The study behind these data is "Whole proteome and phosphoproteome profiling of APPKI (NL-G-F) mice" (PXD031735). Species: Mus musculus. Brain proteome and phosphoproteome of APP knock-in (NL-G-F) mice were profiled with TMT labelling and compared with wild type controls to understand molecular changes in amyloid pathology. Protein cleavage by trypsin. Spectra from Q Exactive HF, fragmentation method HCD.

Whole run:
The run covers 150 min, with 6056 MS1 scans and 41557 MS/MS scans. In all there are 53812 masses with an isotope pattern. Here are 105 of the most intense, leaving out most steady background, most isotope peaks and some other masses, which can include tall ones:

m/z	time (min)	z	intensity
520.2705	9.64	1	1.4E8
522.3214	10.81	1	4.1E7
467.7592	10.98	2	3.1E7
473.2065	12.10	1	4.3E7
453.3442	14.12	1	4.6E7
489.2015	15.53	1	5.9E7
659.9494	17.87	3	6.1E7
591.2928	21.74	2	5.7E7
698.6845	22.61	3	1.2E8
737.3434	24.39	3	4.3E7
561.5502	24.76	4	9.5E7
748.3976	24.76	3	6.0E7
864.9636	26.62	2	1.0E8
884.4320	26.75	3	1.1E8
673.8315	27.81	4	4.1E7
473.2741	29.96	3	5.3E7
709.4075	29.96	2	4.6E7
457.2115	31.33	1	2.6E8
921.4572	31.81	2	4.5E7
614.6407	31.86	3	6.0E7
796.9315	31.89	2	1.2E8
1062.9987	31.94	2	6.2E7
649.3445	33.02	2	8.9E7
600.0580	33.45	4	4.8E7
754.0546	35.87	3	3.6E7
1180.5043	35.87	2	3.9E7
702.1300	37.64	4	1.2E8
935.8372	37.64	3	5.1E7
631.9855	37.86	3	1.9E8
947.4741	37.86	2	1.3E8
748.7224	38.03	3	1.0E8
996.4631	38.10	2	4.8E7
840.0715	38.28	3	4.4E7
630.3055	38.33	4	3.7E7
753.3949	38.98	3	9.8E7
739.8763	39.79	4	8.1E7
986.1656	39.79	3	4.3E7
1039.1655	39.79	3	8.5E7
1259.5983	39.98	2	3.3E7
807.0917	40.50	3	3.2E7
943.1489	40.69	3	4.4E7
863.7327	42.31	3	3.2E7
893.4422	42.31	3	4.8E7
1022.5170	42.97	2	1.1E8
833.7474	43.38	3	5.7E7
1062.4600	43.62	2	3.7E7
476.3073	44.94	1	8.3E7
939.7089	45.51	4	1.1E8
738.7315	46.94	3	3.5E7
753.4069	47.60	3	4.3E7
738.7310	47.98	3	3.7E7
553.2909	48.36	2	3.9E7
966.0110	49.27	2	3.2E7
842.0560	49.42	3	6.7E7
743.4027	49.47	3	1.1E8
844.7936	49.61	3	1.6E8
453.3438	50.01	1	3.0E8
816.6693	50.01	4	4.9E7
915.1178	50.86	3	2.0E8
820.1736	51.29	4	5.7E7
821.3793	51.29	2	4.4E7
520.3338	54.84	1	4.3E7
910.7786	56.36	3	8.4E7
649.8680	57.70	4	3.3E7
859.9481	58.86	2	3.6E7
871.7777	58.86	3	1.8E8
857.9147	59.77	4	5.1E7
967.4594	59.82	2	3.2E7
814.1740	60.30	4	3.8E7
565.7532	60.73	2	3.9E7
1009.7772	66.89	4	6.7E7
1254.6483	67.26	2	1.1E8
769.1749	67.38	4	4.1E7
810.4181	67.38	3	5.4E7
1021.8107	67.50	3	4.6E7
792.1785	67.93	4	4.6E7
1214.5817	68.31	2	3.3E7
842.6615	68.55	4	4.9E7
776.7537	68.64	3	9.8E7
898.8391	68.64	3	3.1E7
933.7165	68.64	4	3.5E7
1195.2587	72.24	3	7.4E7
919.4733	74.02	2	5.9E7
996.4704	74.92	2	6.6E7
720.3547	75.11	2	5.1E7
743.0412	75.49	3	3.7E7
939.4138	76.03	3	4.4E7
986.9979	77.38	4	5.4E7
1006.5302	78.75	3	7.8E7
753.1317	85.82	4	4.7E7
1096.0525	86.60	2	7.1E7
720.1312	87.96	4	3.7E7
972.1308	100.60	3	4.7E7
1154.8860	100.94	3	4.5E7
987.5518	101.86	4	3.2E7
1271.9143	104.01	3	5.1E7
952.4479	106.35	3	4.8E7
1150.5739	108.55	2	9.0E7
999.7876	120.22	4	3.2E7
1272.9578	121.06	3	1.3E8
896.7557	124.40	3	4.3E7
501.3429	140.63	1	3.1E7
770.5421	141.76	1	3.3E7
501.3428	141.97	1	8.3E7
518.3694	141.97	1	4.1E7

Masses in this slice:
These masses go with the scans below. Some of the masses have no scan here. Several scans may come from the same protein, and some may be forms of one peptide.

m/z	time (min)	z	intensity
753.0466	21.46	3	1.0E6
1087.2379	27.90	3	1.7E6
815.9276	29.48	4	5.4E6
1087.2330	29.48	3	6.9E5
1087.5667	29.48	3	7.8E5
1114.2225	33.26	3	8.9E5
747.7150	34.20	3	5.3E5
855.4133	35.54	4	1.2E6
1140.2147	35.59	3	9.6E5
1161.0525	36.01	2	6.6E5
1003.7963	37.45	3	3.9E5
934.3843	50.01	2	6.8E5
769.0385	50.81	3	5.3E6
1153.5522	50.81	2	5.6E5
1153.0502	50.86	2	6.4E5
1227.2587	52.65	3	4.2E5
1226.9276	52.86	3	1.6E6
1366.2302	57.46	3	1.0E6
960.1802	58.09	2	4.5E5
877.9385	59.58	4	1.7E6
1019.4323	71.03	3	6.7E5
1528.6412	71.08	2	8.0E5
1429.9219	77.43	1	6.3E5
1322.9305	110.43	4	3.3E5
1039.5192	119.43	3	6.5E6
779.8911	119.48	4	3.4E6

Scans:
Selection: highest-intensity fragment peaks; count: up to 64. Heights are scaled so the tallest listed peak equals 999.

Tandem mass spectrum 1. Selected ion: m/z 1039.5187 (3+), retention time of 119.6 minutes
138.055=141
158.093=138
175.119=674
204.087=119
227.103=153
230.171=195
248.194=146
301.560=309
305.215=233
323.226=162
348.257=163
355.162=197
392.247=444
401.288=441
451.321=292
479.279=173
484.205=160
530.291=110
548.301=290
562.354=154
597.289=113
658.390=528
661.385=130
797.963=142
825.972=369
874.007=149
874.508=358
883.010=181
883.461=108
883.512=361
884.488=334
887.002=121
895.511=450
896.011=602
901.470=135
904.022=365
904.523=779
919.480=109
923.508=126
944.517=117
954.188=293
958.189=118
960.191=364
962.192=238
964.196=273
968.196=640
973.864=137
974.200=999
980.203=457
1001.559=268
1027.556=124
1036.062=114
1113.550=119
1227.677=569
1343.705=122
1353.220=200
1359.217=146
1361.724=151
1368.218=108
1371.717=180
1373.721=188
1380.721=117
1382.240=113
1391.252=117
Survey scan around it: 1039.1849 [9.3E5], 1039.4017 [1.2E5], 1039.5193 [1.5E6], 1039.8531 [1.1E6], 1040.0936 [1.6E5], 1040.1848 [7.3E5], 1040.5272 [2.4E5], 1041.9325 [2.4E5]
Peak assignments: y1 +R (175.12); y3 +LL (401.29); y5 +QE (658.39); y7 +PE (884.49); y10 +PFV (1227.68); y14(2+) (825.97); y15(2+) +R (904.02); b1 +[+304.2071]-S (392.25); b2 +S (479.28); y1-NH3 (158.09); y15-NH3(2+) (895.51); b3-H3PO4 (548.30); b4-H3PO4 (661.39); int PEQ (355.16); int PEQE (484.21); int PEQEL (597.29); whole tag (305.22); y15-NH3(2+) 13C (896.01); y15(2+) 13C (904.52)
Candidate: [+304.2071]-SSS[+79.9663]LGNS[+79.9663]PDRGPLRPFVPEQELLR at M+1
Confidence: 85%
Protein: Alpha-tubulin N-acetyltransferase 1 (Atat1, Q8K341)

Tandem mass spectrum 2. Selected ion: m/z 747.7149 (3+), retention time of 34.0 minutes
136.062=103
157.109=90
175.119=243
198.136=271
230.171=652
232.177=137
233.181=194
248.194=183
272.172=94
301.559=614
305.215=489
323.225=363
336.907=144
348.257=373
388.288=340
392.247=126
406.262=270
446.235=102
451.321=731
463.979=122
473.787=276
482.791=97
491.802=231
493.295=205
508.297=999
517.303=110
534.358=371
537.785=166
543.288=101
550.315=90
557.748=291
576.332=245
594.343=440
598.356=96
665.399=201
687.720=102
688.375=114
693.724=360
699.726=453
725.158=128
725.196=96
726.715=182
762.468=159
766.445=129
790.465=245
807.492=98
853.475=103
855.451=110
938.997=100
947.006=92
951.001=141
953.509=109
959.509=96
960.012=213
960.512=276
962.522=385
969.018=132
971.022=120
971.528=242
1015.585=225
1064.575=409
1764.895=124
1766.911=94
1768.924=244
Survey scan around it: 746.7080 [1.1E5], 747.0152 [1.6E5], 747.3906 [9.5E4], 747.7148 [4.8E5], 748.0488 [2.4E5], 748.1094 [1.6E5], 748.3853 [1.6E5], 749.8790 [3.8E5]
Peak assignments: y1 +K[+304.2071] (451.32); y2 +M[+15.9949] (598.36); b1 +[+304.2071]-T (406.26); b2 +S (493.30); b3 +T (594.34); b5 +PV (790.47); b6(2+) +R (473.79); y2-CH4SO (534.36); y3-CH4SO (665.40); y4-CH4SO (766.45); y5-CH4SO (853.48); y8-CH4SO (1064.58); b3-H2O (576.33); b7-H3PO4 (1015.59); b7-H3PO4(2+) (508.30); a5 (762.47); whole tag (305.22)
Candidate: [+304.2071]-TSTPVRS[+79.9663]PGGSTMM[+15.9949]K[+304.2071]
Confidence: 85%
Not ruled out: [+304.2071]-TSTPVRSPGGS[+79.9663]TMM[+15.9949]K[+304.2071], 5%; [+304.2071]-TSTPVRSPGGST[+79.9663]MM[+15.9949]K[+304.2071], 5%
The doubt is over which residue is modified.
Protein: Paralemmin-1 (Palm, Q9Z0P4)

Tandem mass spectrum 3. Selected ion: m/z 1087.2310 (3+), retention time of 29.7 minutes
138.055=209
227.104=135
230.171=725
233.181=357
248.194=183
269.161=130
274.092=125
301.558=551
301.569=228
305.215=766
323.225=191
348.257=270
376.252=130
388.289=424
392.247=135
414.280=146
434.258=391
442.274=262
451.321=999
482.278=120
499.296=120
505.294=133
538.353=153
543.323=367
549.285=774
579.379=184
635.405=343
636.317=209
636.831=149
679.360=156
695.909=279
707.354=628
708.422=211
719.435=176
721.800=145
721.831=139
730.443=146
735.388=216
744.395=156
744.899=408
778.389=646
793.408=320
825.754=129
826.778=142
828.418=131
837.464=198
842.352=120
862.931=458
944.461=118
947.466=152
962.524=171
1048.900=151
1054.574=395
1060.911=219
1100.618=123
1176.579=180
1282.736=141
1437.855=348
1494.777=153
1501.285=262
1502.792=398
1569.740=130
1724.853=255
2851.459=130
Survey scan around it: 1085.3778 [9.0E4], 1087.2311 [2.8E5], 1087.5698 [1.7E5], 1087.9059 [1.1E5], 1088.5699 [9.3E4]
Peak assignments: y1 +K[+304.2071] (451.32); y2 +Q (579.38); y3 +E (708.42); y4 +E (837.46); y7 +PAK[+304.2071] (1437.86); y7(2+) (719.44); b1 +[+304.2071]-E (434.26); b2 +N[+0.9840] (549.29); b3 +S (636.32); b4 +A (707.35); b5 +A (778.39); y15-H2O(2+) (1100.62); b7-H3PO4 (944.46); b15-H3PO4 (1724.85); b15-H3PO4(2+) (862.93); a4 (679.36); prec-H3PO4(3+) (1054.57); int PAK[+304.2071]E (730.44); whole tag (305.22)
Candidate: [+304.2071]-EN[+0.9840]SAAPS[+79.9663]PGRPQSASPAK[+304.2071]EEQK[+304.2071]
Confidence: 80%
Protein: Paralemmin-1 (Palm, Q9Z0P4), if the peptide is right

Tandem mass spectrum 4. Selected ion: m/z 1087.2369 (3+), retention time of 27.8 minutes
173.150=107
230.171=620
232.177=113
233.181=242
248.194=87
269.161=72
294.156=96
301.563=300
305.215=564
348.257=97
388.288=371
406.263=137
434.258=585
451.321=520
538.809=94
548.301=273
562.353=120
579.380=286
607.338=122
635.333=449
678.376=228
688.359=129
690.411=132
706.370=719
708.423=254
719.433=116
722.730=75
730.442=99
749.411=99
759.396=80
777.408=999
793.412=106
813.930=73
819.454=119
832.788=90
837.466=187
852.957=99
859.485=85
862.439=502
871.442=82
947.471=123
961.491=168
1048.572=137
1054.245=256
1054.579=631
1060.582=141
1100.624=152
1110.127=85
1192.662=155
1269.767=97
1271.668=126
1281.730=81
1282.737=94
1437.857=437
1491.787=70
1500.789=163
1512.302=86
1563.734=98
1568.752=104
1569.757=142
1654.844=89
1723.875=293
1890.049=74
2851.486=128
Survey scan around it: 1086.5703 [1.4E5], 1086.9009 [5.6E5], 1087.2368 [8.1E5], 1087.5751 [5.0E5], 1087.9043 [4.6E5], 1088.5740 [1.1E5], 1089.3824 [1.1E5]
Peak assignments: y1 +K[+304.2071] (451.32); y2 +Q (579.38); y3 +E (708.42); y4 +E (837.47); y5 +K[+304.2071] (1269.77); y7 +PA (1437.86); y7(2+) (719.43); b1 +[+304.2071]-E (434.26); b2 +N (548.30); b3 +S (635.33); b4 +A (706.37); b5 +A (777.41); b7 +PS (961.49); b10 +PGR (1271.67); b14 (1654.84); y2-NH3 (562.35); y3-H2O (690.41); y4-H2O (819.45); y12-H3PO4 (1890.05); y15-H3PO4(2+) (1100.62); y17-H3PO4(2+) (1192.66); b4-H2O (688.36); b5-H2O (759.40); b15-H3PO4 (1723.88); b15-H3PO4(2+) (862.44); a1 (406.26); a3 (607.34); a4 (678.38); a5 (749.41); prec-H3PO4(3+) (1054.25); int PAK[+304.2071]E (730.44); int PAK[+304.2071]EE (859.49); whole tag (305.22); prec-H3PO4(3+) 13C (1054.58)
Candidate: [+304.2071]-ENSAAPSPGRPQSAS[+79.9663]PAK[+304.2071]EEQK[+304.2071] at M+1
Confidence: 99%
Protein: Paralemmin-1 (Palm, Q9Z0P4)

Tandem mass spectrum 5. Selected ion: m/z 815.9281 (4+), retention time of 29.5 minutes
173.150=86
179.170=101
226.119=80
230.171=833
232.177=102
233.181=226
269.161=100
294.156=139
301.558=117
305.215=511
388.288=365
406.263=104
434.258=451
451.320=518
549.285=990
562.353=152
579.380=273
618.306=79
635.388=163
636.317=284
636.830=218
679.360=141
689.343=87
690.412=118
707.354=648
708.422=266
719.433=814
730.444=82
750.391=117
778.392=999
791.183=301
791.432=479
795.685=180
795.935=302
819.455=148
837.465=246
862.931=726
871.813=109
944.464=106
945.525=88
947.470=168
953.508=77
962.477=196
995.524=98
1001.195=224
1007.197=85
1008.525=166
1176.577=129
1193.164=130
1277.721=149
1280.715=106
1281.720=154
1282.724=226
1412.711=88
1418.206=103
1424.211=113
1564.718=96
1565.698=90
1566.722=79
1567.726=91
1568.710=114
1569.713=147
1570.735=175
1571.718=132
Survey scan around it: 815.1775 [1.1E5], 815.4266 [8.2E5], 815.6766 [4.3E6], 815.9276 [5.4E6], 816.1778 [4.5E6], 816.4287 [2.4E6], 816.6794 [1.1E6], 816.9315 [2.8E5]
Peak assignments: y1 +K[+304.2071] (451.32); y2 +Q (579.38); y3 +E (708.42); y4 +E (837.47); y5(2+) +K[+304.2071] (635.39); y7(2+) +PA (719.43); b1 +[+304.2071]-E (434.26); b2 +N[+0.9840] (549.29); y2-NH3 (562.35); y3-H2O (690.41); y4-H2O (819.46); y12-H2O(2+) (945.53); y17-NH3(2+) (1193.16); b3-H3PO4 (618.31); b4-H3PO4 (689.34); b7-H3PO4 (944.46); b15-H3PO4(2+) (862.93); a1 (406.26); prec-H3PO4(4+) (791.18); int PAK[+304.2071]E (730.44); whole tag (305.22); prec-H3PO4(4+) 13C (791.43)
Candidate: [+304.2071]-EN[+0.9840]S[+79.9663]AAPSPGRPQSASPAK[+304.2071]EEQK[+304.2071] at M+1
Confidence: 90%
Protein: Paralemmin-1 (Palm, Q9Z0P4)

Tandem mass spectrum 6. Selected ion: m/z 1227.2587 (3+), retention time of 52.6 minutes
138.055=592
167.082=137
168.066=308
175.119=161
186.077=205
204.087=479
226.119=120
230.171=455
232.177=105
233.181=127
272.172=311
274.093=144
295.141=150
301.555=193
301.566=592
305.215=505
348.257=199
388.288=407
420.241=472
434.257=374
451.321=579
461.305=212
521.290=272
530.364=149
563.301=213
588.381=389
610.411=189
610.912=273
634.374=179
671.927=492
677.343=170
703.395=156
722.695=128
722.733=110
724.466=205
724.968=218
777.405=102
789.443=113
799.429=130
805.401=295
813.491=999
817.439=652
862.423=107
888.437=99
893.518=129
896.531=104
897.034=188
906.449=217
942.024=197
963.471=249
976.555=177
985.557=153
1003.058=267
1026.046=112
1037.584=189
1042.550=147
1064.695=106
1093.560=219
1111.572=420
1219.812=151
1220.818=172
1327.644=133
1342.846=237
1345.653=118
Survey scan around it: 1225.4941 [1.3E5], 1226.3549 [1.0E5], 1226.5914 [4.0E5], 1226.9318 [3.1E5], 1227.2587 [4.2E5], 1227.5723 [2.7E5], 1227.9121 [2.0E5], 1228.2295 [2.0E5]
Peak assignments: y1 +R (175.12); y2 +P (272.17); b1 +[+304.2071]-E (434.26); b2 +E (563.30); b3 +N (677.34); b4 +Q (805.40); b5 +T (906.45); b6 +G (963.47); y5-CH4SO (1219.81); b5-H2O (888.44); b10-H3PO4 (1345.65); a4 (777.41); whole tag (305.22); y5-CH4SO 13C (1220.82)
Candidate: [+304.2071]-EENQTGPTTT[+79.9663]PS[+79.9663]DTQDLDM[+15.9949]K[+304.2071]K[+304.2071]PR at M+2
Confidence: 20%
Not ruled out: [+304.2071]-EENQTGPT[+79.9663]TTPS[+79.9663]DTQDLDM[+15.9949]K[+304.2071]K[+304.2071]PR at M+2, 15%; [+304.2071]-EENQTGPTT[+79.9663]TPS[+79.9663]DTQDLDM[+15.9949]K[+304.2071]K[+304.2071]PR at M+2, 10%; [+304.2071]-EENQTGPTTTPS[+79.9663]DT[+79.9663]QDLDM[+15.9949]K[+304.2071]K[+304.2071]PR at M+2, 10%
The doubt is over which residue is modified.
Protein: Paralemmin-1 (Palm, Q9Z0P4), if the peptide is right

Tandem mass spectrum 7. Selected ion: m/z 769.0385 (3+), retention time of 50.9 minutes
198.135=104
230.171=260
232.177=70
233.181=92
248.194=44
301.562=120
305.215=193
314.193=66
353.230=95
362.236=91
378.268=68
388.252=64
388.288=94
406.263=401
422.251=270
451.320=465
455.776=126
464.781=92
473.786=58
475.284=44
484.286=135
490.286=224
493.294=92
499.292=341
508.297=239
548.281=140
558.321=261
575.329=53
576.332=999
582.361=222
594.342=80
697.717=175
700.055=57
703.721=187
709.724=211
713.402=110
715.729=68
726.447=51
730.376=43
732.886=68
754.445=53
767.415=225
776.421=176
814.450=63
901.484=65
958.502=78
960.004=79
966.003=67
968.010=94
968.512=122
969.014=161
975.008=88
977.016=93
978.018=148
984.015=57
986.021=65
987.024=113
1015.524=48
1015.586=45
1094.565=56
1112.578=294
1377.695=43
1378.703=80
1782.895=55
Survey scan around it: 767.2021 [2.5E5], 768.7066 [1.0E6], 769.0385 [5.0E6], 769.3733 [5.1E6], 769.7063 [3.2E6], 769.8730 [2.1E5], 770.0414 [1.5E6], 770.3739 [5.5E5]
Against scan 2, the neutral mass is about 63.97 Da heavier. The peaks in common include that scan's b1, b2 and y1.
Peak assignments: y1 +K[+304.2071] (451.32); y2 +M (582.36); y3 +M (713.40); y4 +T (814.45); y5 +S (901.48); y6 +G (958.50); y7 +G (1015.52); y8 +P (1112.58); b1 +[+304.2071]-T (406.26); b2 +S (493.29); y8-H2O (1094.57); y12-H3PO4(2+) (767.42); b2-H2O (475.28); b3-H3PO4 (576.33); b6-H3PO4(2+) (464.78); b7-H3PO4(2+) (548.28); a1 (378.27); int PVR (353.23); whole tag (305.22)
Candidate: [+304.2071]-TST[+79.9663]PVRS[+79.9663]PGGSTMMK[+304.2071]
Confidence: 98%
Protein: Paralemmin-1 (Palm, Q9Z0P4)

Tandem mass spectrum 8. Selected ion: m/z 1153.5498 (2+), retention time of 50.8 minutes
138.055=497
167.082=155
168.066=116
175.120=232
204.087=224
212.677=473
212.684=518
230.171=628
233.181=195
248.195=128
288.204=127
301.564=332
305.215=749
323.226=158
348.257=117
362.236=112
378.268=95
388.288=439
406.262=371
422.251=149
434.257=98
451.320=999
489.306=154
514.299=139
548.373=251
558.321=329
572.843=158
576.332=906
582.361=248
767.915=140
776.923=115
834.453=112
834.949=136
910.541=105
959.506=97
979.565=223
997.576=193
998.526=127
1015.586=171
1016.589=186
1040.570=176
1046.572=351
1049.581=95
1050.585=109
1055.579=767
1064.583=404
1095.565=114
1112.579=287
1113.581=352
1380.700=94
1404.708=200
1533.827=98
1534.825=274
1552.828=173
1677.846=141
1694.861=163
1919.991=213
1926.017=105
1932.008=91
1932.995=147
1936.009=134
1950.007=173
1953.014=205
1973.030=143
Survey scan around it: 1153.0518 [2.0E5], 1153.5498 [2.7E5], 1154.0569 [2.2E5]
Peak assignments: y1 +K[+304.2071] (451.32); y2 +M (582.36); y8 (1112.58); b1 +[+304.2071]-T (406.26); y12-H3PO4 (1533.83); b3-H3PO4 (576.33); b7-H3PO4 (1095.57); a1 (378.27); whole tag (305.22); y8 13C (1113.58); y12-H3PO4 13C (1534.83)
Candidate: [+304.2071]-TST[+79.9663]PVRS[+79.9663]PGGSTMMK[+304.2071] at M+1
Confidence: 50%
Not ruled out: [+304.2071]-TS[+79.9663]TPVRS[+79.9663]PGGSTMMK[+304.2071] at M+1, 10%; [+304.2071]-TST[+79.9663]PVRSPGGS[+79.9663]TMMK[+304.2071] at M+1, 5%; [+304.2071]-TST[+79.9663]PVRSPGGST[+79.9663]MMK[+304.2071] at M+1, 5%
The doubt is over which residue is modified.
Protein: Paralemmin-1 (Palm, Q9Z0P4), if the peptide is right

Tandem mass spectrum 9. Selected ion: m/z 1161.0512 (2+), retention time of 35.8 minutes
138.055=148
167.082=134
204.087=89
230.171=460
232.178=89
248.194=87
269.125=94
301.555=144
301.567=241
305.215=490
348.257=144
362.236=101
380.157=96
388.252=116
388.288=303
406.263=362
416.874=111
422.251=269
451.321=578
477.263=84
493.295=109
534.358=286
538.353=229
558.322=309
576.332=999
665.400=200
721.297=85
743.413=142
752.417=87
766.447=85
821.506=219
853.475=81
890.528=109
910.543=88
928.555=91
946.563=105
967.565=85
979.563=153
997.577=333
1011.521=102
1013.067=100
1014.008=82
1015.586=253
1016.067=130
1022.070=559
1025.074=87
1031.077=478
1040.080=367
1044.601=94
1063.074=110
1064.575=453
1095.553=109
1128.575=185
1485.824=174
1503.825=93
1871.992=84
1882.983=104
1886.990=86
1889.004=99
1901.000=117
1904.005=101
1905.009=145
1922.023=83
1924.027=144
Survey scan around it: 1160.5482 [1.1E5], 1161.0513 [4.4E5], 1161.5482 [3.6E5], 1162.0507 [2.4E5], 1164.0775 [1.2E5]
Peak assignments: y1 +K[+304.2071] (451.32); y8 (1128.58); b1 +[+304.2071]-T (406.26); b2 +S (493.30); y3-CH4SO (665.40); y4-CH4SO (766.45); y5-CH4SO (853.48); y8-CH4SO (1064.58); b3-H3PO4 (576.33); b6-H3PO4 (928.56); b7-H3PO4 (1095.55); whole tag (305.22)
Candidate: [+304.2071]-TST[+79.9663]PVRS[+79.9663]PGGSTM[+15.9949]MK[+304.2071]
Confidence: 50%
Not ruled out: [+304.2071]-TSTPVRS[+79.9663]PGGS[+79.9663]TM[+15.9949]MK[+304.2071], 10%; [+304.2071]-TSTPVRS[+79.9663]PGGS[+79.9663]TMM[+15.9949]K[+304.2071], 10%; [+304.2071]-TSTPVRS[+79.9663]PGGST[+79.9663]M[+15.9949]MK[+304.2071], 10%
The doubt is over which residue is modified.
Protein: Paralemmin-1 (Palm, Q9Z0P4)

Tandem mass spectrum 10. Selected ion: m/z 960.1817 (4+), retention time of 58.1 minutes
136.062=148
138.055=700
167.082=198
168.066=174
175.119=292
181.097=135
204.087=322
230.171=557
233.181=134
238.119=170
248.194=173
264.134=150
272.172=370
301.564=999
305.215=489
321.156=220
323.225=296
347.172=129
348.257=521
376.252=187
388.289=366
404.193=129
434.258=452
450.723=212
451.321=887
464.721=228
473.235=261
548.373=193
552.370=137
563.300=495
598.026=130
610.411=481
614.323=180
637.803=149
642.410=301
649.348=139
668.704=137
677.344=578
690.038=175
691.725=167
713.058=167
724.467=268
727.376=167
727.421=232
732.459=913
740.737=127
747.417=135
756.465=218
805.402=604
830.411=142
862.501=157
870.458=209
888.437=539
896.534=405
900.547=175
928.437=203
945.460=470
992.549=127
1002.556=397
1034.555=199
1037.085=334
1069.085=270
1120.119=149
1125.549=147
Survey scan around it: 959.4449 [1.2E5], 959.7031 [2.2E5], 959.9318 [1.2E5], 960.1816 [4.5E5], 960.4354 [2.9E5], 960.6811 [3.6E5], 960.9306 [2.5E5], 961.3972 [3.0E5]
Peak assignments: y1 +R (175.12); y2 +P (272.17); y5(2+) +M[+15.9949]K[+304.2071]K[+304.2071] (642.41); y7(2+) +LD (756.47); b1 +[+304.2071]-E (434.26); b2 +E (563.30); b3 +N (677.34); b4 +Q (805.40); y5-CH4SO(2+) (610.41); y7-CH4SO(2+) (724.47); y13-H3PO4(2+) (1069.09); b5-H3PO4 (888.44); b6-H3PO4 (945.46); a3 (649.35); whole tag (305.22)
Candidate: [+304.2071]-EENQT[+79.9663]GPT[+79.9663]TT[+79.9663]PS[+79.9663]DTQDLDM[+15.9949]K[+304.2071]K[+304.2071]PR
Confidence: 30%
Not ruled out: [+304.2071]-EENQT[+79.9663]GPTT[+79.9663]T[+79.9663]PS[+79.9663]DTQDLDM[+15.9949]K[+304.2071]K[+304.2071]PR, 25%; [+304.2071]-EENQT[+79.9663]GPTT[+79.9663]T[+79.9663]PSDT[+79.9663]QDLDM[+15.9949]K[+304.2071]K[+304.2071]PR, 10%; [+304.2071]-EENQT[+79.9663]GPT[+79.9663]TT[+79.9663]PSDT[+79.9663]QDLDM[+15.9949]K[+304.2071]K[+304.2071]PR, 10%
The doubt is over which residue is modified.
Protein: Paralemmin-1 (Palm, Q9Z0P4), if the peptide is right

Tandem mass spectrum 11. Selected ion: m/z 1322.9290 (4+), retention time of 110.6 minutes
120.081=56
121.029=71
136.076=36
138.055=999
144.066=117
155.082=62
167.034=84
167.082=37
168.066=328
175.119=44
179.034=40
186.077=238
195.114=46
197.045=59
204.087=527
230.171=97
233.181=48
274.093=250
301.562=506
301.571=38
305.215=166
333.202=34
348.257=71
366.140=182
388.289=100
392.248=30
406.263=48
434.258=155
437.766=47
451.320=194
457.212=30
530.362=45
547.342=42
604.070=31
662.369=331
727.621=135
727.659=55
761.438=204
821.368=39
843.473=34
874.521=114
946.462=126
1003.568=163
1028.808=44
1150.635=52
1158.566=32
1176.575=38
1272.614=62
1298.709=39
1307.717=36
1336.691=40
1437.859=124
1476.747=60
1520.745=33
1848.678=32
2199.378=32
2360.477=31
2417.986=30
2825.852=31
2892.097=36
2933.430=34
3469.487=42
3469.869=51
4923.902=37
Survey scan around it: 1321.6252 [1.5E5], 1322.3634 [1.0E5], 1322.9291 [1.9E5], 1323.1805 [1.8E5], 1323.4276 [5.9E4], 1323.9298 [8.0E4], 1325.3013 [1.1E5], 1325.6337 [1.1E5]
Peak assignments: y1 +K[+304.2071] (451.32); y7 (1437.86); b1 +[+304.2071]-E (434.26); b2 +I (547.34); b3 +D (662.37); b4 +V (761.44); b5 +L (874.52); b6 +E (1003.57); b7 +F (1150.64); b9 +GE (1336.69); b11-H2O (1476.75); a1 (406.26); imm F (120.08); whole tag (305.22)
Candidate: [+304.2071]-EIDVLEFGESAPAASK[+304.2071]ENSAAPS[+79.9663]PGRPQSAS[+79.9663]PAK[+304.2071]EEQK[+304.2071] at M+2
Confidence: 25%
Not ruled out: [+304.2071]-EIDVLEFGES[+79.9663]APAASK[+304.2071]ENSAAPSPGRPQSAS[+79.9663]PAK[+304.2071]EEQK[+304.2071] at M+2, 15%; [+304.2071]-EIDVLEFGESAPAASK[+304.2071]ENS[+79.9663]AAPSPGRPQSAS[+79.9663]PAK[+304.2071]EEQK[+304.2071] at M+2, 5%; [+304.2071]-EIDVLEFGESAPAAS[+79.9663]K[+304.2071]ENSAAPSPGRPQSAS[+79.9663]PAK[+304.2071]EEQK[+304.2071] at M+2, 5%
The doubt is over which residue is modified.
Protein: Paralemmin-1 (Palm, Q9Z0P4), if the peptide is right

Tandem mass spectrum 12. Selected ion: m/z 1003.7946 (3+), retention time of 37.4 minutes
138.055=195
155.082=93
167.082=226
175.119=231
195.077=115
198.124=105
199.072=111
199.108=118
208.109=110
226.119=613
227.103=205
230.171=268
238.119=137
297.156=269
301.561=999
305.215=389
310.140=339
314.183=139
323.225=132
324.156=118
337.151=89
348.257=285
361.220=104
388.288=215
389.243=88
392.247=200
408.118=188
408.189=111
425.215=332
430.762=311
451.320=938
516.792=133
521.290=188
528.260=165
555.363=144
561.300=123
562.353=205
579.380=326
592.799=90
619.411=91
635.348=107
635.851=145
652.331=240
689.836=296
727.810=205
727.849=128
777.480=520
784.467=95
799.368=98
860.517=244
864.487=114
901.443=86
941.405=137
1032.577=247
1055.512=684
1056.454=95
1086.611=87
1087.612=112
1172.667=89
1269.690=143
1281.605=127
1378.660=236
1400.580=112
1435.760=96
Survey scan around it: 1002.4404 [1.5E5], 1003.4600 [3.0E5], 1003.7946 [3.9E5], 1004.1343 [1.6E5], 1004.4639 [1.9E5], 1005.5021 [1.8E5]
Peak assignments: y1 +R (175.12); y3 +SV (361.22); y5 +AE (561.30); y9 (901.44); y11 +PG (1055.51); y11(2+) (528.26); y13 +PE (1281.61); y14 +P (1378.66); y14(2+) (689.84); b6 (864.49); b8 +PA (1032.58); b8(2+) (516.79); b11-H3PO4 (1269.69); b11-H3PO4(2+) (635.35); int PPE (324.16); whole tag (305.22); b11-H3PO4(2+) 13C (635.85)
Candidate: [+304.2071]-RSSGTAPAPAS[+79.9663]PS[+79.9663]PPEPGPGGEAESVR
Confidence: 90%
Protein: Spastin (Spast, Q9QYY8)

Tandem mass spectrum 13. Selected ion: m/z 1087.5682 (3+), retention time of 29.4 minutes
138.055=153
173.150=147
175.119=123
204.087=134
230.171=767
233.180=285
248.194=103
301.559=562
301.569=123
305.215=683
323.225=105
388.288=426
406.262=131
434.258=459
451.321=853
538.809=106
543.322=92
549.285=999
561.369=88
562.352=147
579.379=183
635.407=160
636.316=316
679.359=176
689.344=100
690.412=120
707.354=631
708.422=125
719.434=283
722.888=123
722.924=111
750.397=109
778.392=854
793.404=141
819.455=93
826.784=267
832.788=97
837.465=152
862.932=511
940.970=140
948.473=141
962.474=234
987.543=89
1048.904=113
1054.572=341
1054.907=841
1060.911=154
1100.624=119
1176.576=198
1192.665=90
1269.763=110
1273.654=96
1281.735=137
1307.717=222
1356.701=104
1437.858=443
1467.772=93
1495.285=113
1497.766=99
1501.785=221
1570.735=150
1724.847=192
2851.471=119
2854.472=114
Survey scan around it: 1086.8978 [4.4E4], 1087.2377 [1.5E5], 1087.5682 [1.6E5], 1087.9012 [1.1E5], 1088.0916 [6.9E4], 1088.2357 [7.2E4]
Peak assignments: y1 +K[+304.2071] (451.32); y2 +Q (579.38); y3 +E (708.42); y4 +E (837.47); y5 +K[+304.2071] (1269.76); y7 +PA (1437.86); y7(2+) (719.43); b1 +[+304.2071]-E (434.26); b2 +N[+0.9840] (549.29); y2-H2O (561.37); y2-NH3 (562.35); y3-H2O (690.41); y4-H2O (819.46); y15-H2O(2+) (1100.62); y17-H2O(2+) (1192.67); b4-H3PO4 (689.34); b15-H3PO4 (1724.85); b15-H3PO4(2+) (862.93); a1 (406.26); prec-H3PO4(3+) (1054.57); int PAK[+304.2071]EEQ (987.54); whole tag (305.22); prec-H3PO4(3+) 13C (1054.91)
Candidate: [+304.2071]-EN[+0.9840]S[+79.9663]AAPSPGRPQSASPAK[+304.2071]EEQK[+304.2071] at M+1
Confidence: 90%
Protein: Paralemmin-1 (Palm, Q9Z0P4)

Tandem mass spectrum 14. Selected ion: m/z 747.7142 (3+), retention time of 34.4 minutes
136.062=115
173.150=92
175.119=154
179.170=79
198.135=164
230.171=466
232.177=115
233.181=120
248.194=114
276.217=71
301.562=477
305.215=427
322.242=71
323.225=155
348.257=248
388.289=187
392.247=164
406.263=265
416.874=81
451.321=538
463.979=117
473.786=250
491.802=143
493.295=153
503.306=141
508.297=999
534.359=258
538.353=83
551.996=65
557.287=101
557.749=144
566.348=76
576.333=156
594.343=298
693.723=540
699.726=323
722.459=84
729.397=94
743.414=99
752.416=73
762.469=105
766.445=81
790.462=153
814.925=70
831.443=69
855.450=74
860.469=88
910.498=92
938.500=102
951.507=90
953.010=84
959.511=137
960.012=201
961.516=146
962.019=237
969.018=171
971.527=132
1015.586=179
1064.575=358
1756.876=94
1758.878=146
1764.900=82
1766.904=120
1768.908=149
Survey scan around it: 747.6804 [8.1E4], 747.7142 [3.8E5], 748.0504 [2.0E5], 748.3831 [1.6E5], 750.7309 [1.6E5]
Same precursor as scan 2 and at about the same time. Recurring here: scan 2's b1, b2, b3, b5, b6(2+) and y1.
Peak assignments: y1 +K[+304.2071] (451.32); y3 +MM[+15.9949] (729.40); b1 +[+304.2071]-T (406.26); b2 +S (493.30); b3 +T (594.34); b5 +PV (790.46); b6(2+) +R (473.79); b7(2+) +S[+79.9663] (557.29); y2-CH4SO (534.36); y4-CH4SO (766.45); y6-CH4SO (910.50); y8-CH4SO (1064.58); b3-H2O (576.33); b7-H3PO4 (1015.59); b7-H3PO4(2+) (508.30); a3 (566.35); a5 (762.47); whole tag (305.22)
Candidate: [+304.2071]-TSTPVRS[+79.9663]PGGSTMM[+15.9949]K[+304.2071]
Confidence: 99%
Protein: Paralemmin-1 (Palm, Q9Z0P4)

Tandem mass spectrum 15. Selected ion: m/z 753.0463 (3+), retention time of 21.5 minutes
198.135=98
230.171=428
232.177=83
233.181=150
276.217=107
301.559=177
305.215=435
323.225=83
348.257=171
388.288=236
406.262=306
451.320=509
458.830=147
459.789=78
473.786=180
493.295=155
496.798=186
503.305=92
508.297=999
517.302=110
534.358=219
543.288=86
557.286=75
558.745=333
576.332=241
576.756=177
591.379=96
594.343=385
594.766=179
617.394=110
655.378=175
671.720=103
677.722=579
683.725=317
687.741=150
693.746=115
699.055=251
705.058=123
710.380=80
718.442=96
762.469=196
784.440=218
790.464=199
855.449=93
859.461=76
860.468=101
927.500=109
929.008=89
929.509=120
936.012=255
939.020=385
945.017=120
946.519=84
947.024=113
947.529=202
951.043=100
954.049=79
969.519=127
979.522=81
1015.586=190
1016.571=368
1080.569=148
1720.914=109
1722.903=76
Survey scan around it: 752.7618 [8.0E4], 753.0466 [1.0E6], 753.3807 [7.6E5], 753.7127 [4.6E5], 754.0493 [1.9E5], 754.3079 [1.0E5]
Compared with scan 2, this peptide measures about 15.99 Da heavier. The peaks in common include scan 2's b1, b2, b3, b5, b6(2+) and y1.
Peak assignments: y1 +K[+304.2071] (451.32); b1 +[+304.2071]-T (406.26); b2 +S (493.30); b3 +T (594.34); b5 +PV (790.46); b6(2+) +R (473.79); b7(2+) +S[+79.9663] (557.29); y2-CH4SO (534.36); y8-CH4SO (1080.57); b3-H2O (576.33); b7-H3PO4 (1015.59); b7-H3PO4(2+) (508.30); a5 (762.47); whole tag (305.22)
Candidate: [+304.2071]-TSTPVRS[+79.9663]PGGSTM[+15.9949]M[+15.9949]K[+304.2071]
Confidence: 90%
Not ruled out: [+304.2071]-TSTPVRSPGGS[+79.9663]TM[+15.9949]M[+15.9949]K[+304.2071], 5%
The doubt is over which residue is modified.
Protein: Paralemmin-1 (Palm, Q9Z0P4)

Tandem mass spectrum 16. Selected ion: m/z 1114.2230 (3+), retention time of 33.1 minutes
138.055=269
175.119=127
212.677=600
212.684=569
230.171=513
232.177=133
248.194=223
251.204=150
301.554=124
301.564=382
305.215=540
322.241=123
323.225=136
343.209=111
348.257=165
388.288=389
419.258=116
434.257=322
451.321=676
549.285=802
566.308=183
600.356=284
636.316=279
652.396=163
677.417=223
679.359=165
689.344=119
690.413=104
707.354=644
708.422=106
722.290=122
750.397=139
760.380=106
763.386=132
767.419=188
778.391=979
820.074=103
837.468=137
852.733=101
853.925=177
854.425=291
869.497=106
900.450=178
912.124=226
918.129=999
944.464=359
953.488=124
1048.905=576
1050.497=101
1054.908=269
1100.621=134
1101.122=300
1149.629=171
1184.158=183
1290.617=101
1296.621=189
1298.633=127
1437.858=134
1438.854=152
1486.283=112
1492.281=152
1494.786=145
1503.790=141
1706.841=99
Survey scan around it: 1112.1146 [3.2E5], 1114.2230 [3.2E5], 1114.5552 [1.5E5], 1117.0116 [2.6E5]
Peak assignments: y1 +K[+304.2071] (451.32); y3 +EQ (708.42); y4 +E (837.47); y7 +PAK[+304.2071] (1437.86); b1 +[+304.2071]-E (434.26); b2 +N[+0.9840] (549.29); y3-H2O (690.41); y15-H3PO4(2+) (1100.62); b4-H3PO4 (689.34); b5-H3PO4 (760.38); b7-H3PO4 (944.46); whole tag (305.22); y15-H3PO4(2+) 13C (1101.12); y7 13C (1438.85)
Candidate: [+304.2071]-EN[+0.9840]S[+79.9663]AAPSPGRPQSAS[+79.9663]PAK[+304.2071]EEQK[+304.2071] at M+1
Confidence: 85%
Protein: Paralemmin-1 (Palm, Q9Z0P4)

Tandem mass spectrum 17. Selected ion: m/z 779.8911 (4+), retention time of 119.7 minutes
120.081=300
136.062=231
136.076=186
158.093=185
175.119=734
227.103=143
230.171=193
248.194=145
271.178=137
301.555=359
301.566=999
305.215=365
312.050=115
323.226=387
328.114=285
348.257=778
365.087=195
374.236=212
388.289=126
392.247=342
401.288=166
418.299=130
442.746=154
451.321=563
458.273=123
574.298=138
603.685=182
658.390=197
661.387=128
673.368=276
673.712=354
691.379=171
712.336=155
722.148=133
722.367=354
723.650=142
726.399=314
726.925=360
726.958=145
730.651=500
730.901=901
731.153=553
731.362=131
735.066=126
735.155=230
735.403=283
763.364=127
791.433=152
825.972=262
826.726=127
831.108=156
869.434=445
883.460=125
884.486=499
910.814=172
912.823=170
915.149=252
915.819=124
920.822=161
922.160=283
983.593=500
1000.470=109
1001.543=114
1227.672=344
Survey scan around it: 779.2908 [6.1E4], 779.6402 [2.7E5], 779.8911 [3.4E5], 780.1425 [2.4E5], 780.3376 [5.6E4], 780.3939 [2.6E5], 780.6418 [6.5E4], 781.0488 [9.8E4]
Peak assignments: y1 +R (175.12); y3 +LL (401.29); y5 +QE (658.39); y7 +PE (884.49); y7(2+) (442.75); y10 +PFV (1227.67); y14(2+) (825.97); y17(3+) +PDR (673.71); b1 +[+304.2071]-S (392.25); y1-NH3 (158.09); y2-NH3 (271.18); y17-NH3(2+) (1001.54); b4-H3PO4 (661.39); imm F (120.08); whole tag (305.22)
Candidate: [+304.2071]-SSS[+79.9663]LGNS[+79.9663]PDRGPLRPFVPEQELLR at M+1
Confidence: 50%
Not ruled out: [+304.2071]-SS[+79.9663]SLGNS[+79.9663]PDRGPLRPFVPEQELLR at M+1, 35%
The doubt is over which residue is modified.
Protein: Alpha-tubulin N-acetyltransferase 1 (Atat1, Q8K341)

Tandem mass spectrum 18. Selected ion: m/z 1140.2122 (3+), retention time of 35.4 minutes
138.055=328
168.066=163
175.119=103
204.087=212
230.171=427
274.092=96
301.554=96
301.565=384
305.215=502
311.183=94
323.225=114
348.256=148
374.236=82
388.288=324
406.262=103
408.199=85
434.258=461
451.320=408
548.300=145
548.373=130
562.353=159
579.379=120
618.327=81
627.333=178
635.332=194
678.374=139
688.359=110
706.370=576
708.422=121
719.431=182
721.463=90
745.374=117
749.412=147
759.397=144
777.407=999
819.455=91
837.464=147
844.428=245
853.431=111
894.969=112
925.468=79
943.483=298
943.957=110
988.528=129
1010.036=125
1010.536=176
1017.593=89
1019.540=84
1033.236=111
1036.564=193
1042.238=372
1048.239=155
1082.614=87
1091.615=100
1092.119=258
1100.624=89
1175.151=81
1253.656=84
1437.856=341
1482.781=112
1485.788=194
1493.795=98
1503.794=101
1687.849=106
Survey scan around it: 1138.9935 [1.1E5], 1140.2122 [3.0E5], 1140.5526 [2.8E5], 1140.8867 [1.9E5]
Peak assignments: y1 +K[+304.2071] (451.32); y2 +Q (579.38); y3 +E (708.42); y4 +E (837.46); y7 +PAK[+304.2071] (1437.86); y7(2+) (719.43); b1 +[+304.2071]-E (434.26); b2 +N (548.30); b3 +S (635.33); b4 +A (706.37); b5 +A (777.41); y2-NH3 (562.35); y4-H2O (819.46); b4-H2O (688.36); b5-H2O (759.40); b7-H3PO4 (943.48); b10-H3PO4 (1253.66); b10-H3PO4(2+) (627.33); a1 (406.26); a4 (678.37); a5 (749.41); int PGR (311.18); whole tag (305.22)
Candidate: [+304.2071]-ENSAAPS[+79.9663]PGRPQS[+79.9663]AS[+79.9663]PAK[+304.2071]EEQK[+304.2071]
Confidence: 95%
Protein: Paralemmin-1 (Palm, Q9Z0P4)

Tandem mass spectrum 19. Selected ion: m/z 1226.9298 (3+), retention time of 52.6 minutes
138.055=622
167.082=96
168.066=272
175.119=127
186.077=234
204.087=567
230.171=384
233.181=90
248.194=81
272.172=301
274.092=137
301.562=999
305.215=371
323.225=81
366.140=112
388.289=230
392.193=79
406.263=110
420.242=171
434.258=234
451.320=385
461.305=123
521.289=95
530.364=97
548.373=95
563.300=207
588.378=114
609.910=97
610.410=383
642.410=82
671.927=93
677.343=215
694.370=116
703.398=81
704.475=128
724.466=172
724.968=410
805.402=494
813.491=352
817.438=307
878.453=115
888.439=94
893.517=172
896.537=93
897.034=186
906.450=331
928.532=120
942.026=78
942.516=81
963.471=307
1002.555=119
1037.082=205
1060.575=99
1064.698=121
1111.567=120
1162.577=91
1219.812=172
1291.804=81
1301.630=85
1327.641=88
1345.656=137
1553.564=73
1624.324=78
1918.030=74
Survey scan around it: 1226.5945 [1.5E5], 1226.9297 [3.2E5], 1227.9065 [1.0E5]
Peak assignments: y1 +R (175.12); y2 +P (272.17); y3 +K[+304.2071] (704.48); y5(2+) +M[+15.9949]K[+304.2071] (642.41); y10(2+) (928.53); b1 +[+304.2071]-E (434.26); b2 +E (563.30); b3 +N (677.34); b4 +Q (805.40); b5 +T (906.45); b6 +G (963.47); y5-CH4SO (1219.81); y5-CH4SO(2+) (610.41); y10-CH4SO(2+) (896.54); b5-H2O (888.44); b10-H3PO4 (1345.66); a1 (406.26); a5 (878.45); whole tag (305.22); y10-CH4SO(2+) 13C (897.03)
Candidate: [+304.2071]-EENQTGPTTT[+79.9663]PS[+79.9663]DTQDLDM[+15.9949]K[+304.2071]K[+304.2071]PR at M+1
Confidence: 40%
Not ruled out: [+304.2071]-EENQTGPT[+79.9663]TTPS[+79.9663]DTQDLDM[+15.9949]K[+304.2071]K[+304.2071]PR at M+1, 25%; [+304.2071]-EENQTGPTT[+79.9663]TPS[+79.9663]DTQDLDM[+15.9949]K[+304.2071]K[+304.2071]PR at M+1, 20%
The doubt is over which residue is modified.
Protein: Paralemmin-1 (Palm, Q9Z0P4)

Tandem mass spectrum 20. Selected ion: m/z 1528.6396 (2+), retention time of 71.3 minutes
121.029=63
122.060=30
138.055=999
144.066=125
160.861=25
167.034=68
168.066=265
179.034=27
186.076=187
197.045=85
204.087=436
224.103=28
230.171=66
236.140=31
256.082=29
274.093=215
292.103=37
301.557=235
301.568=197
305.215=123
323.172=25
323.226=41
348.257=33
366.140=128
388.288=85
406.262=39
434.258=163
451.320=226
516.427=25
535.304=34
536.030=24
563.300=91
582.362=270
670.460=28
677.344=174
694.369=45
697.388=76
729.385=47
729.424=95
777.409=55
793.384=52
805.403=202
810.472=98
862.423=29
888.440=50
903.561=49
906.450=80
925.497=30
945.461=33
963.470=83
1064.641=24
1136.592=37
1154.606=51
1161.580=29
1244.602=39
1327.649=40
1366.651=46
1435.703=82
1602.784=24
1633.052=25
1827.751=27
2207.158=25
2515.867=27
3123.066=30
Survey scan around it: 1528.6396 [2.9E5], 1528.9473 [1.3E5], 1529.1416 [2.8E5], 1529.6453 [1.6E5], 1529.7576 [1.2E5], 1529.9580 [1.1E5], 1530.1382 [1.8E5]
Peak assignments: y1 +K[+304.2071] (451.32); y2 +M (582.36); y3 +D (697.39); y4 +L (810.47); y5 +D (925.50); y7 +TQ (1154.61); b1 +[+304.2071]-E (434.26); b2 +E (563.30); b3 +N (677.34); b4 +Q (805.40); b5 +T (906.45); b6 +G (963.47); b8 +PT (1161.58); y7-H2O (1136.59); y10-H3PO4 (1435.70); b5-H2O (888.44); b6-H2O (945.46); b9-H3PO4 (1244.60); a1 (406.26); a2 (535.30); a4 (777.41); whole tag (305.22)
Candidate: [+304.2071]-EENQTGPTT[+79.9663]T[+79.9663]PS[+79.9663]DTQDLDMK[+304.2071]
Confidence: 85%
Not ruled out: [+304.2071]-EENQTGPT[+79.9663]TT[+79.9663]PS[+79.9663]DTQDLDMK[+304.2071], 10%
The doubt is over which residue is modified.
Protein: Paralemmin-1 (Palm, Q9Z0P4)

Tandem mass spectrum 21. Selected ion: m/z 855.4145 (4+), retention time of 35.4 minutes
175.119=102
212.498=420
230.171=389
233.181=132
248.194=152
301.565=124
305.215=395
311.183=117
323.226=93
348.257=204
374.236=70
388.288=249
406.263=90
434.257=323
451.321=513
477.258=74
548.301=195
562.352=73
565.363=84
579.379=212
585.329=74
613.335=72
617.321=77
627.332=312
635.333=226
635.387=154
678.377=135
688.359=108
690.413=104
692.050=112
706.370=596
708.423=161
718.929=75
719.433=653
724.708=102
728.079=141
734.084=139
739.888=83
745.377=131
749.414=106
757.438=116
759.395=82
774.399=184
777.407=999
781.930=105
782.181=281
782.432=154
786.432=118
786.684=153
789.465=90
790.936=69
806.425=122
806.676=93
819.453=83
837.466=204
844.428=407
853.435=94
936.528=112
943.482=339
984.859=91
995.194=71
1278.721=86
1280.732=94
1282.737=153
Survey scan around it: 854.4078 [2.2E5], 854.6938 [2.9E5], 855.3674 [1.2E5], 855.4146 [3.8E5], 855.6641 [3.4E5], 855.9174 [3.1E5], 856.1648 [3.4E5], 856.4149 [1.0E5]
The same neutral mass as scan 18, in a different charge state and at about the same time. The peaks in common include scan 18's b3, b4, b5, y1, y2, y3, y4 and y7(2+).
Peak assignments: y1 +K[+304.2071] (451.32); y2 +Q (579.38); y3 +E (708.42); y4 +E (837.47); y5(2+) +K[+304.2071] (635.39); y7(2+) +PA (719.43); b1 +[+304.2071]-E (434.26); b2 +N (548.30); b3 +S (635.33); b4 +A (706.37); b5 +A (777.41); y2-NH3 (562.35); y3-H2O (690.41); y4-H2O (819.45); y9-H3PO4(2+) (789.47); b3-H2O (617.32); b4-H2O (688.36); b5-H2O (759.40); b7-H3PO4 (943.48); b10-H3PO4(2+) (627.33); b12-H3PO4(2+) (739.89); a1 (406.26); a4 (678.38); a5 (749.41); int PGR (311.18); whole tag (305.22)
Candidate: [+304.2071]-ENSAAPS[+79.9663]PGRPQS[+79.9663]AS[+79.9663]PAK[+304.2071]EEQK[+304.2071]
Confidence: 95%
Protein: Paralemmin-1 (Palm, Q9Z0P4)

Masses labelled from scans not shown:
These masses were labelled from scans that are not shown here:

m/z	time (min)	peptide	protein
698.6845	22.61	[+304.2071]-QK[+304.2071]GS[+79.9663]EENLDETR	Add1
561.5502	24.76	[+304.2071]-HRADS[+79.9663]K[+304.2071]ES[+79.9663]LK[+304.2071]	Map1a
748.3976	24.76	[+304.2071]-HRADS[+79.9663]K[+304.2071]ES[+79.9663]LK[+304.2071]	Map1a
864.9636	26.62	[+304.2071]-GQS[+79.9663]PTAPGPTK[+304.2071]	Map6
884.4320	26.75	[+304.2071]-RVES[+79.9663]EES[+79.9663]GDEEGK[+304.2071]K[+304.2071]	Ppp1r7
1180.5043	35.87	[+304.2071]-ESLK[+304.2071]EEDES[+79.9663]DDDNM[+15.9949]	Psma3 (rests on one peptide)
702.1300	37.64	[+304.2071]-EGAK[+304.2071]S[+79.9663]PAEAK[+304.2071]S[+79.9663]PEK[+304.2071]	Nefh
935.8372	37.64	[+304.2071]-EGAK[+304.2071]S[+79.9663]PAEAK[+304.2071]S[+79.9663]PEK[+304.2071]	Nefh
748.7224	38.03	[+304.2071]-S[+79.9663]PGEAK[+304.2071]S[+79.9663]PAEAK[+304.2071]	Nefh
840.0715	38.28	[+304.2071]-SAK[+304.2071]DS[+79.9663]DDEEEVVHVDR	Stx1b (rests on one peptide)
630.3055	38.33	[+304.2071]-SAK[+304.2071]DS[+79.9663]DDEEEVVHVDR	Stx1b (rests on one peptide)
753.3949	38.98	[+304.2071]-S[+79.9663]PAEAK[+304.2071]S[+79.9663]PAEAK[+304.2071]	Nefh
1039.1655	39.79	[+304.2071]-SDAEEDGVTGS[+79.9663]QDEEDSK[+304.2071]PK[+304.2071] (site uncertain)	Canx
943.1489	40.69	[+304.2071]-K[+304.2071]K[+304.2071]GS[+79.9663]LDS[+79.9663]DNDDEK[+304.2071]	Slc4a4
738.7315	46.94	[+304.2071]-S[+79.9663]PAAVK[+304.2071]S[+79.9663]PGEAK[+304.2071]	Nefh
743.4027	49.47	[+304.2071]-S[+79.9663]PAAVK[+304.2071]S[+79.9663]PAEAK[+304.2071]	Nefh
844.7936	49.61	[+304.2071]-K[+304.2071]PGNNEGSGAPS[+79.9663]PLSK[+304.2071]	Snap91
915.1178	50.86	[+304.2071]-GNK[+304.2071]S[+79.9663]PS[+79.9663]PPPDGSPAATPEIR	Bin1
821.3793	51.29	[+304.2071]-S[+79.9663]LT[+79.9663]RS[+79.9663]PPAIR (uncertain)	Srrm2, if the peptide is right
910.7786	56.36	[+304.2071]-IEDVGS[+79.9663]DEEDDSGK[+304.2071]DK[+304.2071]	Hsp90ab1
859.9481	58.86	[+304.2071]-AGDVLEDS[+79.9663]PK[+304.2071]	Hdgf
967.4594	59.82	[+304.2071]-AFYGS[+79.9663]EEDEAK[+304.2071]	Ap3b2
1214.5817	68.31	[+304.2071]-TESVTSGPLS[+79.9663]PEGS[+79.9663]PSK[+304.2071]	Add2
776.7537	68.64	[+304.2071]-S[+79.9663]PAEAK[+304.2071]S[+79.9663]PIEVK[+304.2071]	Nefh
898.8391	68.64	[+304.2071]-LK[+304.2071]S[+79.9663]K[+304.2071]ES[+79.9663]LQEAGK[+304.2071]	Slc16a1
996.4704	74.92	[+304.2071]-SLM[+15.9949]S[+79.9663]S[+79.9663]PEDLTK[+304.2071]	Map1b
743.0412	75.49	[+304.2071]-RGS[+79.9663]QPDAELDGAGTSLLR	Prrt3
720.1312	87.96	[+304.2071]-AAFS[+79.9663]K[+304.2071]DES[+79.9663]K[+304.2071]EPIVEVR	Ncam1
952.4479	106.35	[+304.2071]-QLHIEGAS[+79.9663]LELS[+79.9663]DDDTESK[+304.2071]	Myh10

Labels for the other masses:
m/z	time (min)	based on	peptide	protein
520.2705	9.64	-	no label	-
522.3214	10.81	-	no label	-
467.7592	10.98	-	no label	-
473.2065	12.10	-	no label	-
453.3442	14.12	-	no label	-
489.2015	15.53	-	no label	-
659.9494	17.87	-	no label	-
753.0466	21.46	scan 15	[+304.2071]-TSTPVRS[+79.9663]PGGSTM[+15.9949]M[+15.9949]K[+304.2071] (site uncertain)	Palm
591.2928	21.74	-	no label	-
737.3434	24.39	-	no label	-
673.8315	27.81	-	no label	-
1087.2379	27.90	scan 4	[+304.2071]-ENSAAPSPGRPQSAS[+79.9663]PAK[+304.2071]EEQK[+304.2071] at M+1	Palm
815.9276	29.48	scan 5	[+304.2071]-EN[+0.9840]S[+79.9663]AAPSPGRPQSASPAK[+304.2071]EEQK[+304.2071] at M+1	Palm
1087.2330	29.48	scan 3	[+304.2071]-EN[+0.9840]SAAPS[+79.9663]PGRPQSASPAK[+304.2071]EEQK[+304.2071] (uncertain)	Palm, if the peptide is right
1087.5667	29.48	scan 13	[+304.2071]-EN[+0.9840]S[+79.9663]AAPSPGRPQSASPAK[+304.2071]EEQK[+304.2071] at M+1	Palm
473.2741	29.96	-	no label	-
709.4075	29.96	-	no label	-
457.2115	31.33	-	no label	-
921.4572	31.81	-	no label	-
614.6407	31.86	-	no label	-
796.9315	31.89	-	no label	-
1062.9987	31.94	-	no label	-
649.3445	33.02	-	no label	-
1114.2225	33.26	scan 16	[+304.2071]-EN[+0.9840]S[+79.9663]AAPSPGRPQSAS[+79.9663]PAK[+304.2071]EEQK[+304.2071] at M+1	Palm
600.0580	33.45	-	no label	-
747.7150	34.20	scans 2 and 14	[+304.2071]-TSTPVRS[+79.9663]PGGSTMM[+15.9949]K[+304.2071]	Palm
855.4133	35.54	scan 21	[+304.2071]-ENSAAPS[+79.9663]PGRPQS[+79.9663]AS[+79.9663]PAK[+304.2071]EEQK[+304.2071]	Palm
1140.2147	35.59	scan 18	[+304.2071]-ENSAAPS[+79.9663]PGRPQS[+79.9663]AS[+79.9663]PAK[+304.2071]EEQK[+304.2071]	Palm
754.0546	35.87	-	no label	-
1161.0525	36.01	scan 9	[+304.2071]-TST[+79.9663]PVRS[+79.9663]PGGSTM[+15.9949]MK[+304.2071] (site uncertain)	Palm
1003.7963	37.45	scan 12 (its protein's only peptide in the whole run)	[+304.2071]-RSSGTAPAPAS[+79.9663]PS[+79.9663]PPEPGPGGEAESVR	Spast (rests on one peptide)
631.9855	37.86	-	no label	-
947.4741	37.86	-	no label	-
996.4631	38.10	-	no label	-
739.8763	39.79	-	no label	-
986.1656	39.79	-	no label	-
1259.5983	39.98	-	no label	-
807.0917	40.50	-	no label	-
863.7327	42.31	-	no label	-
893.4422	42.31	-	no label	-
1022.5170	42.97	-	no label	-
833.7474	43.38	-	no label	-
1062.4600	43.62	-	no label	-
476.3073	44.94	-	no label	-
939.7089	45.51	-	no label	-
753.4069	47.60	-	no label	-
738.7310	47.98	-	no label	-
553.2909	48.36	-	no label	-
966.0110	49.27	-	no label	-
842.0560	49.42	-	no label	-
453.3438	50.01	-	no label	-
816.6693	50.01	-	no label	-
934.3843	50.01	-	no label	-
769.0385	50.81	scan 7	[+304.2071]-TST[+79.9663]PVRS[+79.9663]PGGSTMMK[+304.2071]	Palm
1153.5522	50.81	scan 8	[+304.2071]-TST[+79.9663]PVRS[+79.9663]PGGSTMMK[+304.2071] at M+1 (uncertain)	Palm, if the peptide is right
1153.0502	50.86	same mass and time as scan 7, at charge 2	[+304.2071]-TST[+79.9663]PVRS[+79.9663]PGGSTMMK[+304.2071]	Palm
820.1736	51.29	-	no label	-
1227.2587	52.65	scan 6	[+304.2071]-EENQTGPTTT[+79.9663]PS[+79.9663]DTQDLDM[+15.9949]K[+304.2071]K[+304.2071]PR at M+2 (only a guess)	Palm, if the peptide is right
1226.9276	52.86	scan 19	[+304.2071]-EENQTGPTTT[+79.9663]PS[+79.9663]DTQDLDM[+15.9949]K[+304.2071]K[+304.2071]PR at M+1 (site uncertain)	Palm
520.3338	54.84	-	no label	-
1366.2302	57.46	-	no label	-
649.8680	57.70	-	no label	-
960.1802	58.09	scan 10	[+304.2071]-EENQT[+79.9663]GPT[+79.9663]TT[+79.9663]PS[+79.9663]DTQDLDM[+15.9949]K[+304.2071]K[+304.2071]PR (only a guess)	Palm, if the peptide is right
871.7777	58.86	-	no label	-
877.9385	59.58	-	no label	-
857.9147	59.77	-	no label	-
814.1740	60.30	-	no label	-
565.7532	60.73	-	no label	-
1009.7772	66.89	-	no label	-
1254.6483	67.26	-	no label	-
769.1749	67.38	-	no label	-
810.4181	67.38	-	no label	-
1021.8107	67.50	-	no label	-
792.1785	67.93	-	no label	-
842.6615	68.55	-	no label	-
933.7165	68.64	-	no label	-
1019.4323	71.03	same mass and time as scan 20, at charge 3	[+304.2071]-EENQTGPTT[+79.9663]T[+79.9663]PS[+79.9663]DTQDLDMK[+304.2071] (site uncertain)	Palm
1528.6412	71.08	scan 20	[+304.2071]-EENQTGPTT[+79.9663]T[+79.9663]PS[+79.9663]DTQDLDMK[+304.2071] (site uncertain)	Palm
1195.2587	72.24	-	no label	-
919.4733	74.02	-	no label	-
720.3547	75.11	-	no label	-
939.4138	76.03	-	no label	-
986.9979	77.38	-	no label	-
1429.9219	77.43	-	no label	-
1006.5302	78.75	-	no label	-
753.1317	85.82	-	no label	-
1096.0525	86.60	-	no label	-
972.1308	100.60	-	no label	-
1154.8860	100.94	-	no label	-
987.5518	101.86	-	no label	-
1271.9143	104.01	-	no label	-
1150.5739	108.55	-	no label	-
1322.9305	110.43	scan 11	[+304.2071]-EIDVLEFGESAPAASK[+304.2071]ENSAAPS[+79.9663]PGRPQSAS[+79.9663]PAK[+304.2071]EEQK[+304.2071] at M+2 (only a guess)	Palm, if the peptide is right
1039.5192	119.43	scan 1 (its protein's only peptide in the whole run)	[+304.2071]-SSS[+79.9663]LGNS[+79.9663]PDRGPLRPFVPEQELLR at M+1	Atat1 (rests on one peptide)
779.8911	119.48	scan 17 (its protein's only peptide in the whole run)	[+304.2071]-SSS[+79.9663]LGNS[+79.9663]PDRGPLRPFVPEQELLR at M+1 (site uncertain)	Atat1 (rests on one peptide)
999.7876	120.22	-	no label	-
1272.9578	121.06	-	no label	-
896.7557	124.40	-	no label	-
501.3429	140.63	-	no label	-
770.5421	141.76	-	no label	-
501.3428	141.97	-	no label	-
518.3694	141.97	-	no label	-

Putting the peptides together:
- Scans 2, 4, 5, 7, 9, 13, 14, 15, 16, 18, 19, 20 and 21: 4 peptides of Paralemmin-1 (Palm, Q9Z0P4). These scans cover residues 110-131, 151-165 and 354-376 of its 383 residues. Scans 3, 6, 8, 10 and 11 may belong here too.